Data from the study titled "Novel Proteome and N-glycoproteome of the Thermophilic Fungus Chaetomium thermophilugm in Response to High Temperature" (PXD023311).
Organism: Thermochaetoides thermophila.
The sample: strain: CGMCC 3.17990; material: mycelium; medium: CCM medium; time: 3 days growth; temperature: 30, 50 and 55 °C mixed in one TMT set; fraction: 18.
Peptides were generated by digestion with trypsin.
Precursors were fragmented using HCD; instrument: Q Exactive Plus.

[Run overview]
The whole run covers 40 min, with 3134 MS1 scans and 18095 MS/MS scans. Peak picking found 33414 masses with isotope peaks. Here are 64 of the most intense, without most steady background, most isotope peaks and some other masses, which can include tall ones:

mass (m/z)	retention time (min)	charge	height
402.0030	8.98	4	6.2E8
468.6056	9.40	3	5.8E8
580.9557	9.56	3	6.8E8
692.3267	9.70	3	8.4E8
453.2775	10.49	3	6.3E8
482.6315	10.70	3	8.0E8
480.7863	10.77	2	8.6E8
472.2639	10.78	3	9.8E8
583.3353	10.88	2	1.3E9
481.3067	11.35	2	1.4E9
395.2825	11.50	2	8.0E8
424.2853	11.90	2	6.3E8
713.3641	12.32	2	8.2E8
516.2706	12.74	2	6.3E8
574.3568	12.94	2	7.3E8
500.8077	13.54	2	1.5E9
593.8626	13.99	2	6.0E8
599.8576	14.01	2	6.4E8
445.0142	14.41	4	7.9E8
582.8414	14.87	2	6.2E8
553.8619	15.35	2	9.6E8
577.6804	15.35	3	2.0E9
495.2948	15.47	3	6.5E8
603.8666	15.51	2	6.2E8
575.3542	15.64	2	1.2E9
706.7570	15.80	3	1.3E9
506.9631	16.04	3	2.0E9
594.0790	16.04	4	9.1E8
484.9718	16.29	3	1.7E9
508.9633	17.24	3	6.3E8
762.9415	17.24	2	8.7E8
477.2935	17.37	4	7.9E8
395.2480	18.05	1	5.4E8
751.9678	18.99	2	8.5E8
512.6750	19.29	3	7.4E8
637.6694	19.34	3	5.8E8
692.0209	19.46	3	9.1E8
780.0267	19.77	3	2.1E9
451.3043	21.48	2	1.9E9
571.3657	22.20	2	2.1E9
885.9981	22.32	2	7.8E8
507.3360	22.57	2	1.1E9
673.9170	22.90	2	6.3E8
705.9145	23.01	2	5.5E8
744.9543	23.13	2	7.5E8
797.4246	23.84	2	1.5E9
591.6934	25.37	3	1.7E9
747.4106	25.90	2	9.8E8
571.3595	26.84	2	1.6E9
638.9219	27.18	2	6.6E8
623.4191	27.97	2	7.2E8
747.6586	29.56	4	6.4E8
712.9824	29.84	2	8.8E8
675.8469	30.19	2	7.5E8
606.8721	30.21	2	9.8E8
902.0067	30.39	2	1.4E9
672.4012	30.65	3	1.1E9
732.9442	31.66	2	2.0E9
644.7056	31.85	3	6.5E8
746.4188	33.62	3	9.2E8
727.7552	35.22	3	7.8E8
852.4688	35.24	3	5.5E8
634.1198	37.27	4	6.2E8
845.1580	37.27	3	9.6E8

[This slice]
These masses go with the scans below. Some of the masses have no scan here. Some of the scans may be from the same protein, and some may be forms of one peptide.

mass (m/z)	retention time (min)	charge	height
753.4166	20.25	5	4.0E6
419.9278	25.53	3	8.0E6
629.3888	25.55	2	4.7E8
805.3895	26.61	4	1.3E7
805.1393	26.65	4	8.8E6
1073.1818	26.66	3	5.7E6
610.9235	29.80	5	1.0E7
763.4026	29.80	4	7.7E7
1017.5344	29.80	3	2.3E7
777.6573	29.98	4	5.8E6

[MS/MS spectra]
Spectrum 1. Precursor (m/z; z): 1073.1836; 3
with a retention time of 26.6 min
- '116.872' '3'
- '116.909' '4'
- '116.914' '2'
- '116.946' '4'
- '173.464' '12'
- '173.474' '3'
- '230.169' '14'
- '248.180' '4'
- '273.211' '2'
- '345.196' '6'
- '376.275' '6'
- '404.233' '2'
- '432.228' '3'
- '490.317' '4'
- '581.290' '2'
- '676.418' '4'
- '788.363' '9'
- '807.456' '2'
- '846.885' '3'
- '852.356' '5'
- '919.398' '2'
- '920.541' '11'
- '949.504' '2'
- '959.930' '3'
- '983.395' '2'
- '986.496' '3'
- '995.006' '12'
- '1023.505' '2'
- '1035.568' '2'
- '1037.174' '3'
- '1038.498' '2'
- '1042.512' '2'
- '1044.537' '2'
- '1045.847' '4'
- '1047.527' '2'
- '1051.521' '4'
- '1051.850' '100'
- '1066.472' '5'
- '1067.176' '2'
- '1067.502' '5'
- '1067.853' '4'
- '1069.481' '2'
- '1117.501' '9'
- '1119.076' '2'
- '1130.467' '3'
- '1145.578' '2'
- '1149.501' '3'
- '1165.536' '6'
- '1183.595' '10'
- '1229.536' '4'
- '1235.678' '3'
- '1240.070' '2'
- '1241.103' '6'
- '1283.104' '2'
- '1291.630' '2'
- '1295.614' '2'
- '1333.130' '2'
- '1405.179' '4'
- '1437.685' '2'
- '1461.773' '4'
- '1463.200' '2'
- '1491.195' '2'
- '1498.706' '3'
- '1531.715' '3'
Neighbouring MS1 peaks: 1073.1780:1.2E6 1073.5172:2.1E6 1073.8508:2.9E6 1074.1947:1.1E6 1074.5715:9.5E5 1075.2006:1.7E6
Best hit: (+229.16)-DSGM(+15.99)TDMFVPC(+57.02)GGRPESIDLMSVNK(+229.16)
Assignment confidence: very high
Protein: NAD-specific glutamate dehydrogenase (CTHT_0027020, G0S6V6, Chaetomium thermophilum)
Explained peaks: 230.169: intact tag, 345.196: b1, 376.275: y1, 404.233: y5++, 432.228: b2, 490.317: y2, 676.418: y4, 788.363: b6-CH4SO, 807.456: y5, 852.356: b6, 919.398: b7-CH4SO, 920.541: y6, 983.395: b7, 986.496: y16-NH3++, 995.006: y16++, 1035.568: y7, 1044.537: y17++, 1051.850: precursor-CH4SO+++, 1066.472: b8-CH4SO, 1067.176: precursor-H2O+++, 1067.502: precursor-NH3+++, 1130.467: b8, 1149.501: b19++, 1165.536: b9-CH4SO, 1183.595: y19++, 1229.536: b9, 1235.678: y9, 1241.103: y20++, 1291.630: y21++, 1461.773: y11

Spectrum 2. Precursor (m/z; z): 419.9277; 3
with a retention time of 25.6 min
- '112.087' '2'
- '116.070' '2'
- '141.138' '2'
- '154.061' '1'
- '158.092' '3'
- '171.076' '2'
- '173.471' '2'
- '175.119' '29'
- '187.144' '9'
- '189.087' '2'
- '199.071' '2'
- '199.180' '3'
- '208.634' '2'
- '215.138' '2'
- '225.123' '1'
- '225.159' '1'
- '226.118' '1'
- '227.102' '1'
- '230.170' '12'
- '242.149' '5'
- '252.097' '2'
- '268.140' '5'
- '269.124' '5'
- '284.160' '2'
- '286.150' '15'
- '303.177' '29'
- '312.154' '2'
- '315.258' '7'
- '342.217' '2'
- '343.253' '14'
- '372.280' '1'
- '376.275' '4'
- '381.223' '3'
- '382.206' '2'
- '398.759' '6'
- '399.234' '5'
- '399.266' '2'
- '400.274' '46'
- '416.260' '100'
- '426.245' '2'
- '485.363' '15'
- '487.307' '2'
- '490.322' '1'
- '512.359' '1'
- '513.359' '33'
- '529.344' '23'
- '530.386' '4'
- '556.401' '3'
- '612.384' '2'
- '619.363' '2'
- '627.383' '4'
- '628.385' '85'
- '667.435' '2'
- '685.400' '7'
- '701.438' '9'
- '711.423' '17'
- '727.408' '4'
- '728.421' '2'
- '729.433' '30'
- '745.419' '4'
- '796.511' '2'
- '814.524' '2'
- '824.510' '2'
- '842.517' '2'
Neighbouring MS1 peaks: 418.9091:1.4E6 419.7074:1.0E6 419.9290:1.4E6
Best hit: (+229.16)-IGLDTIIQR
Assignment confidence: very high
Protein: NAD-specific glutamate dehydrogenase (CTHT_0027020, G0S6V6, Chaetomium thermophilum)
Explained peaks: 112.087: imm(R-NH3), 158.092: y1-NH3, 175.119: y1, 187.144: int TI-CO, 208.634: y3++, 215.138: int TI, 230.170: intact tag, 242.149: int IQ, 286.150: y2-NH3, 303.177: y2, 315.258: a1, 343.253: b1, 372.280: a2, 399.234: y3-NH3, 400.274: b2, 416.260: y3, 485.363: a3, 513.359: b3, 529.344: y4, 612.384: y5-H2O, 628.385: b4, 701.438: a5, 711.423: b5-H2O, 727.408: y6-H2O, 729.433: b5, 745.419: y6, 814.524: a6, 824.510: b6-H2O, 842.517: b6

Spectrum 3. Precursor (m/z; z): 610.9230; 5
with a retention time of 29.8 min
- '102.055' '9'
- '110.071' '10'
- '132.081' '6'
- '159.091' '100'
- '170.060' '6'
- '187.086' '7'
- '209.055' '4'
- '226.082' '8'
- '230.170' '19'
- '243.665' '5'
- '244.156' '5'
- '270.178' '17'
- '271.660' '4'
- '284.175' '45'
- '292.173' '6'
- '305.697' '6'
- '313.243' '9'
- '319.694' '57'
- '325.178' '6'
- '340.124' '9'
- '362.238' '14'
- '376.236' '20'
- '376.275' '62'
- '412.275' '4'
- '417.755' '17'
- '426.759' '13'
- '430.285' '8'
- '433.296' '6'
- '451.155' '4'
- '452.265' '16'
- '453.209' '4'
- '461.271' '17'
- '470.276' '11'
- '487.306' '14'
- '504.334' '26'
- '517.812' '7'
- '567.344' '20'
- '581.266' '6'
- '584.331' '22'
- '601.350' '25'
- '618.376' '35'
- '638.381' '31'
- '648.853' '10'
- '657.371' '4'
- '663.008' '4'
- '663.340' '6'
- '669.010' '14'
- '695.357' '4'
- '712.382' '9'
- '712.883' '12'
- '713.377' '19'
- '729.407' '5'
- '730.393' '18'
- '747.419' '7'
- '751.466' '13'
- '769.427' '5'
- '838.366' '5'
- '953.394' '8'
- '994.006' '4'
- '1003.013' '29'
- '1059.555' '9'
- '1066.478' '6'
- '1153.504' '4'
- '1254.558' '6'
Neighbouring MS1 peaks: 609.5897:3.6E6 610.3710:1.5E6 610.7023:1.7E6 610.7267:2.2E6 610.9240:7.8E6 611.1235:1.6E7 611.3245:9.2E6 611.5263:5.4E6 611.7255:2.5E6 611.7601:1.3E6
Best hit: (+229.16)-LSHAITSLDEQLQHSDLWENQK(+229.16)
Assignment confidence: very high
Protein: NAD-specific glutamate dehydrogenase (CTHT_0027020, G0S6V6, Chaetomium thermophilum)
Explained peaks: 102.055: imm(E), 110.071: imm(H), 159.091: imm(W), 230.170: intact tag, 244.156: y2-NH3++, 284.175: b3++, 319.694: b4++, 340.124: int HSD, 376.236: b5++, 376.275: y1, 412.275: b2-H2O, 417.755: b6-H2O++, 426.759: b6++, 430.285: b2, 453.209: int HSDL, 461.271: b7-H2O++, 470.276: b7++, 487.306: y2-NH3, 504.334: y2, 517.812: b8-H2O++, 567.344: b3, 584.331: b9++, 601.350: y3-NH3, 618.376: y3, 638.381: b4, 648.853: b10++, 669.010: b16+++, 712.883: b11++, 729.407: y4-H2O, 730.393: y4-NH3, 747.419: y4, 751.466: b5, 769.427: b12++, 994.006: b16-H2O++, 1003.013: b16++, 1059.555: b17++

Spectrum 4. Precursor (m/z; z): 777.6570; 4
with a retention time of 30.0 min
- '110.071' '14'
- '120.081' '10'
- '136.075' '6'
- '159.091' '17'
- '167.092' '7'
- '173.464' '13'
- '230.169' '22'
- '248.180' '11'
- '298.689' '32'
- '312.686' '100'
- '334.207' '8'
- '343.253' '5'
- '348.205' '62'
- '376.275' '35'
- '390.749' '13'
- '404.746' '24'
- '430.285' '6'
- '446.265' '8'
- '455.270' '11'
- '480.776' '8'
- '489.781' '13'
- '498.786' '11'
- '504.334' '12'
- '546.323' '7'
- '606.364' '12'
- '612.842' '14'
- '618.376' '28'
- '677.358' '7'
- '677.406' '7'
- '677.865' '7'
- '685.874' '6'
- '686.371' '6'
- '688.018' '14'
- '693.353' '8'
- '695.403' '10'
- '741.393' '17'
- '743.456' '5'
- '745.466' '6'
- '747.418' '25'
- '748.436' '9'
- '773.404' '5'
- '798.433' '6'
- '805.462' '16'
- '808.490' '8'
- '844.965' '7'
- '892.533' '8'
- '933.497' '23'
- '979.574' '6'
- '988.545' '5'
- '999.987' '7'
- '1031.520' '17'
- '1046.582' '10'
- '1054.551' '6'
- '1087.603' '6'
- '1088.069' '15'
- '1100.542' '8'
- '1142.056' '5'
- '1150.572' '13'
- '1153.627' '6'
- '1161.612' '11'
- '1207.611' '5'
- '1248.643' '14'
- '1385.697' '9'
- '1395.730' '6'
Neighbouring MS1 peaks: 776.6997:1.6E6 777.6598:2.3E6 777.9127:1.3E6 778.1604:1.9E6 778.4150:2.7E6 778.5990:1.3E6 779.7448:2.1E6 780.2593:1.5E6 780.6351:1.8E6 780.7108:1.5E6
Compared with scan 3, this peptide measures about 57.02 Da heavier. Recurring here: scan 3's b2, y1, y2, y3 and y4. Moved by the same mass, divided by the ion's charge: that scan's b3++ to 312.686, b4 to 695.403, b4++ to 348.205, b5 to 808.490, b5++ to 404.746.
Best hit: (+229.16)-LSH(+57.02)AITSLDEQLQHSDLWENQK(+229.16)
Assignment confidence: high
Protein: NAD-specific glutamate dehydrogenase (CTHT_0027020, G0S6V6, Chaetomium thermophilum)
Explained peaks: 110.071: imm(H), 159.091: imm(W), 230.169: intact tag, 312.686: b3++, 343.253: b1, 348.205: b4++, 376.275: y1, 404.746: b5++, 430.285: b2, 446.265: b6-H2O++, 455.270: b6++, 489.781: b7-H2O++, 498.786: b7++, 504.334: y2, 546.323: b8-H2O++, 612.842: b9++, 618.376: y3, 677.358: b10++, 677.865: b10++ 13C, 688.018: b16+++, 693.353: y9++, 695.403: b4, 741.393: b11++, 747.418: y4, 773.404: precursor-NH3++++, 808.490: b5, 933.497: y5, 999.987: y14++, 1031.520: b16++, 1046.582: y6, 1088.069: b17++, 1142.056: y17-NH3++, 1150.572: y17++, 1161.612: y7, 1248.643: y8, 1385.697: y9

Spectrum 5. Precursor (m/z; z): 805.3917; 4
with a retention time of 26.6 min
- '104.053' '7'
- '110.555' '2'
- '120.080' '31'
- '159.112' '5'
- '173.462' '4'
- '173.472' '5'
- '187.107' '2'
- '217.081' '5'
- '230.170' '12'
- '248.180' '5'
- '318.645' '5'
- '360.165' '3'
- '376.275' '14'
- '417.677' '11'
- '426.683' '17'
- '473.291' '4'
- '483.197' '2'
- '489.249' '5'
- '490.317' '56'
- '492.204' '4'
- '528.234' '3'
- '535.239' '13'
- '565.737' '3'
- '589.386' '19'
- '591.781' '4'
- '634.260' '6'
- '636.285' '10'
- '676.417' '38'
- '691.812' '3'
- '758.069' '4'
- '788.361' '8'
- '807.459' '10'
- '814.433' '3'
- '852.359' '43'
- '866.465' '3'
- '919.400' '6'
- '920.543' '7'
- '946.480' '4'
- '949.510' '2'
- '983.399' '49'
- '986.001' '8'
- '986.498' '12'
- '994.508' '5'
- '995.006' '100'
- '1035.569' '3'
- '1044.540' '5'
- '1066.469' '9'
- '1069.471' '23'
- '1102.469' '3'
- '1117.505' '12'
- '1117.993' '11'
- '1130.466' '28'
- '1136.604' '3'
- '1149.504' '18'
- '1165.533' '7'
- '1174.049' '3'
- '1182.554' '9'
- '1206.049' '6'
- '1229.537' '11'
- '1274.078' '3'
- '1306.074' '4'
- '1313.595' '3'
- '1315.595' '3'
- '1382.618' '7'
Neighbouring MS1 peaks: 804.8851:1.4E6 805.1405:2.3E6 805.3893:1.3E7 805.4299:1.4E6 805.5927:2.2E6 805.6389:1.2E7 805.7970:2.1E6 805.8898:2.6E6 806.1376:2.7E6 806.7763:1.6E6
Best hit: (+229.16)-DSGM(+15.99)TDMFVPC(+57.02)GGRPESIDLMSVNK(+229.16) selected as M+1
Assignment confidence: very high
Protein: NAD-specific glutamate dehydrogenase (CTHT_0027020, G0S6V6, Chaetomium thermophilum)
Explained peaks: 104.053: imm(M), 120.080: imm(F), 159.112: int SV-CO, 187.107: int SV, 217.081: int TD, 230.170: intact tag, 376.275: y1, 473.291: y2-NH3, 489.249: b3, 490.317: y2, 528.234: int PC(+57.02)GGR, 589.386: y3, 636.285: b4, 676.417: y4, 788.361: b6-CH4SO, 807.459: y5, 852.359: b6, 866.465: y14++, 919.400: b7-CH4SO, 920.543: y6, 946.480: y15++, 983.399: b7, 986.001: y16-H2O++, 986.498: y16-NH3++, 995.006: y16++, 1035.569: y7, 1044.540: y17++, 1066.469: b8-CH4SO, 1102.469: a8, 1130.466: b8, 1149.504: b19++, 1165.533: b9-CH4SO, 1206.049: b20++, 1229.537: b9, 1306.074: b22-H2O++

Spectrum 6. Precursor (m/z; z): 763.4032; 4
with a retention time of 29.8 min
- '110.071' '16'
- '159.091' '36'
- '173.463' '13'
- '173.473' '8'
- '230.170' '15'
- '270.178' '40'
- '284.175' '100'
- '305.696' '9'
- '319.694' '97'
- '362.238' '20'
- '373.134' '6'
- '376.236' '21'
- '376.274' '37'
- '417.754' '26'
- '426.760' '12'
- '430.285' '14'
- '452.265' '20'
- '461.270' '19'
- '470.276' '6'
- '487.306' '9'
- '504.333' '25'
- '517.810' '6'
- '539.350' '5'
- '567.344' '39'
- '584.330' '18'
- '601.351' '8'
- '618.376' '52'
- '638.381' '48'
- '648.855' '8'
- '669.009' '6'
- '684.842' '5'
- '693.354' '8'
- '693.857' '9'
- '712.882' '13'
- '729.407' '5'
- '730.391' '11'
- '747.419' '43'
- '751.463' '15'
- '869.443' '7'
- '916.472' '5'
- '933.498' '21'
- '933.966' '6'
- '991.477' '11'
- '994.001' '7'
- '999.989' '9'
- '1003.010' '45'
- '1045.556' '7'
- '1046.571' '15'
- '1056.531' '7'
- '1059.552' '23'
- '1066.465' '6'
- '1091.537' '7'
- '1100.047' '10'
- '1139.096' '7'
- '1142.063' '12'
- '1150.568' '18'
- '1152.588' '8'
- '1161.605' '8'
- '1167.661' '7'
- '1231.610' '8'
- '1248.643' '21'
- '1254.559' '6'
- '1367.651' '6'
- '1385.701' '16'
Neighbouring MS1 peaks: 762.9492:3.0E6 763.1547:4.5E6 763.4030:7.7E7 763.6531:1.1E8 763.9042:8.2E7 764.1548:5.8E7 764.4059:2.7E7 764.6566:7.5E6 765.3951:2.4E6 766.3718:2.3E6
The same neutral mass as scan 3, at another charge and at about the same time. The peaks in common include that scan's b11++, b16++, b16+++, b17++, y1, y2, y3 and y4.
Best hit: (+229.16)-LSHAITSLDEQLQHSDLWENQK(+229.16)
Assignment confidence: very high
Protein: NAD-specific glutamate dehydrogenase (CTHT_0027020, G0S6V6, Chaetomium thermophilum)
Explained peaks: 110.071: imm(H), 159.091: imm(W), 230.170: intact tag, 284.175: b3++, 319.694: b4++, 373.134: int DEQ, 376.236: b5++, 376.274: y1, 417.754: b6-H2O++, 426.760: b6++, 430.285: b2, 461.270: b7-H2O++, 470.276: b7++, 487.306: y2-NH3, 504.333: y2, 517.810: b8-H2O++, 539.350: a3, 567.344: b3, 584.330: b9++, 601.351: y3-NH3, 618.376: y3, 638.381: b4, 648.855: b10++, 669.009: b16+++, 684.842: y9-NH3++, 693.354: y9++, 693.857: y9++ 13C, 712.882: b11++, 729.407: y4-H2O, 730.391: y4-NH3, 747.419: y4, 751.463: b5, 869.443: y12-NH3++, 916.472: y5-NH3, 933.498: y5, 933.966: y13-NH3++, 991.477: y14-NH3++, 994.001: b16-H2O++, 999.989: y14++, 1003.010: b16++, 1046.571: y6, 1056.531: y15++, 1059.552: b17++, 1091.537: y16-NH3++, 1100.047: y16++, 1142.063: y17-NH3++, 1150.568: y17++, 1152.588: b18++, 1161.605: y7, 1167.661: b9, 1231.610: y8-NH3, 1248.643: y8, 1385.701: y9

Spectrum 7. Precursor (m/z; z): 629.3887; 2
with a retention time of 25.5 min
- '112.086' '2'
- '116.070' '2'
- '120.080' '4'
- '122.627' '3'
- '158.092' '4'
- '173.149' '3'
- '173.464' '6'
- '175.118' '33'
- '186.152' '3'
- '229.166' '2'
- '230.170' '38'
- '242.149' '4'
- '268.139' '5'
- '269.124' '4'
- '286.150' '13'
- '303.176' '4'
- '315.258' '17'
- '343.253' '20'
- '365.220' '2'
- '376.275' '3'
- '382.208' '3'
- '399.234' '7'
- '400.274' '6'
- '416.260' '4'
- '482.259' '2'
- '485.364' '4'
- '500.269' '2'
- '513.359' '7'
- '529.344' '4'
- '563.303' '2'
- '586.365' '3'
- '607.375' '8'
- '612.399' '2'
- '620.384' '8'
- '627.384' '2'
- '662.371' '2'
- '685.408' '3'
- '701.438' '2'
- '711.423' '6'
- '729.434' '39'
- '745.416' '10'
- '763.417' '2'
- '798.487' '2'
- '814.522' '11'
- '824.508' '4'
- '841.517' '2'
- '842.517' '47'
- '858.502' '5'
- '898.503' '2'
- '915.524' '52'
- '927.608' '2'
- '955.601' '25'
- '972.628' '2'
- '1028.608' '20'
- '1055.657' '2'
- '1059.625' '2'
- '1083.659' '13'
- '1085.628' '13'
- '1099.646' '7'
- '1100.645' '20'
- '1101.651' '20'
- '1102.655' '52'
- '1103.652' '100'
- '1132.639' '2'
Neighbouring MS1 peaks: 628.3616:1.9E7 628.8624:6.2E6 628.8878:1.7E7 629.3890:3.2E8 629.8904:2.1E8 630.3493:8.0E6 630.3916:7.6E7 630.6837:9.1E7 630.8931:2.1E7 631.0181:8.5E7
Same neutral mass as scan 2, at another charge and at about the same time. Recurring here: scan 2's b3, b5, b6, y1, y2, y3, y4 and y6.
Best hit: (+229.16)-IGLDTIIQR
Assignment confidence: very high
Protein: NAD-specific glutamate dehydrogenase (CTHT_0027020, G0S6V6, Chaetomium thermophilum)
Explained peaks: 112.086: imm(R-NH3), 158.092: y1-NH3, 175.118: y1, 230.170: intact tag, 242.149: int IQ, 286.150: y2-NH3, 303.176: y2, 315.258: a1, 343.253: b1, 399.234: y3-NH3, 400.274: b2, 416.260: y3, 485.364: a3, 513.359: b3, 529.344: y4, 620.384: precursor-H2O++, 701.438: a5, 711.423: b5-H2O, 729.434: b5, 745.416: y6, 814.522: a6, 824.508: b6-H2O, 842.517: b6, 858.502: y7, 898.503: y8-NH3, 915.524: y8, 927.608: a7, 955.601: b7, 1055.657: a8, 1083.659: b8

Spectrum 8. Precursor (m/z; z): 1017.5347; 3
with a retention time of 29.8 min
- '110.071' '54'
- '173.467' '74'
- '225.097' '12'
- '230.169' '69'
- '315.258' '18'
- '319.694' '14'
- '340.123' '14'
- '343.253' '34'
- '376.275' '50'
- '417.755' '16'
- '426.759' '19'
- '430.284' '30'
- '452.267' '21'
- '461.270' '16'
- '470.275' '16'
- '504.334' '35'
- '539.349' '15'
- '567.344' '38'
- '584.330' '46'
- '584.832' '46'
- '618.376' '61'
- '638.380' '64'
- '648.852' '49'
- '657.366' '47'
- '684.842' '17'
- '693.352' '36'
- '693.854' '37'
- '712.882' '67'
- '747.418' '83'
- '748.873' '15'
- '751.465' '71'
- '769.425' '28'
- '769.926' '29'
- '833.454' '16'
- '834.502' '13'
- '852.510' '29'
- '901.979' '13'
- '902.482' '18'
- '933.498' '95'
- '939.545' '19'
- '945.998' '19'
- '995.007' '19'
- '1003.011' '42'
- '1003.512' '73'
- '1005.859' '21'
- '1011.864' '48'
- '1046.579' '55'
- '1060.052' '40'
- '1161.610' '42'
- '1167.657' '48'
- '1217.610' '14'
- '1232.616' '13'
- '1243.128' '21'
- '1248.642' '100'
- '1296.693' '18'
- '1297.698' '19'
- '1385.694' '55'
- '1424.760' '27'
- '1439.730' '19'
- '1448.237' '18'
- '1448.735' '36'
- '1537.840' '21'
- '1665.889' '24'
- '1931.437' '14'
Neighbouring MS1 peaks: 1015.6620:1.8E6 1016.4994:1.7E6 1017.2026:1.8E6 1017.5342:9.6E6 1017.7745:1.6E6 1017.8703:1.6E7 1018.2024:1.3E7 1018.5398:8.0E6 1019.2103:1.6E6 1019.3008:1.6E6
The same neutral mass as scan 6, at another charge and at about the same time. Recurring here: scan 6's y3, y4, y5, y6, y7, y8, y9 and y9++.
Best hit: (+229.16)-LSHAITSLDEQLQHSDLWENQK(+229.16)
Assignment confidence: very high
Protein: NAD-specific glutamate dehydrogenase (CTHT_0027020, G0S6V6, Chaetomium thermophilum)
Explained peaks: 110.071: imm(H), 225.097: int SH, 230.169: intact tag, 315.258: a1, 319.694: b4++, 340.123: int HSD, 343.253: b1, 376.275: y1, 417.755: b6-H2O++, 426.759: b6++, 430.284: b2, 461.270: b7-H2O++, 470.275: b7++, 504.334: y2, 539.349: a3, 567.344: b3, 584.330: b9++, 584.832: b9++ 13C, 618.376: y3, 638.380: b4, 648.852: b10++, 684.842: y9-NH3++, 693.352: y9++, 693.854: y9++ 13C, 712.882: b11++, 747.418: y4, 748.873: y10-NH3++, 751.465: b5, 769.425: b12++, 769.926: b12++ 13C, 833.454: b13++, 834.502: b6-H2O, 852.510: b6, 901.979: b14++, 902.482: b14++ 13C, 933.498: y5, 939.545: b7, 1003.011: b16++, 1003.512: b16++ 13C, 1011.864: precursor-NH3+++, 1046.579: y6, 1161.610: y7, 1167.657: b9, 1248.642: y8, 1296.693: b10, 1297.698: b10 13C, 1385.694: y9, 1424.760: b11, 1537.840: b12, 1665.889: b13

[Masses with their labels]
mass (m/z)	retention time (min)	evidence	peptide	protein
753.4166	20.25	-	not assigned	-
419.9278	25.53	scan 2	(+229.16)-IGLDTIIQR	NAD-specific glutamate dehydrogenase (G0S6V6)
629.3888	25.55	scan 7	(+229.16)-IGLDTIIQR	NAD-specific glutamate dehydrogenase (G0S6V6)
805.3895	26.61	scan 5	(+229.16)-DSGM(+15.99)TDMFVPC(+57.02)GGRPESIDLMSVNK(+229.16) selected as M+1	NAD-specific glutamate dehydrogenase (G0S6V6)
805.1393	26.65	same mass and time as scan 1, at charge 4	(+229.16)-DSGM(+15.99)TDMFVPC(+57.02)GGRPESIDLMSVNK(+229.16)	NAD-specific glutamate dehydrogenase (G0S6V6)
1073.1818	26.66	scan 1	(+229.16)-DSGM(+15.99)TDMFVPC(+57.02)GGRPESIDLMSVNK(+229.16)	NAD-specific glutamate dehydrogenase (G0S6V6)
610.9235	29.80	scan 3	(+229.16)-LSHAITSLDEQLQHSDLWENQK(+229.16)	NAD-specific glutamate dehydrogenase (G0S6V6)
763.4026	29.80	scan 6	(+229.16)-LSHAITSLDEQLQHSDLWENQK(+229.16)	NAD-specific glutamate dehydrogenase (G0S6V6)
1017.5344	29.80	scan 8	(+229.16)-LSHAITSLDEQLQHSDLWENQK(+229.16)	NAD-specific glutamate dehydrogenase (G0S6V6)
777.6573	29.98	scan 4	(+229.16)-LSH(+57.02)AITSLDEQLQHSDLWENQK(+229.16)	NAD-specific glutamate dehydrogenase (G0S6V6)

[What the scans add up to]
- Scans 1, 2, 3, 4, 5, 6, 7 and 8: 3 peptides of NAD-specific glutamate dehydrogenase (CTHT_0027020, G0S6V6, Chaetomium thermophilum). These scans cover residues 866-890, 1010-1031 and 1049-1057 of its 1103 residues.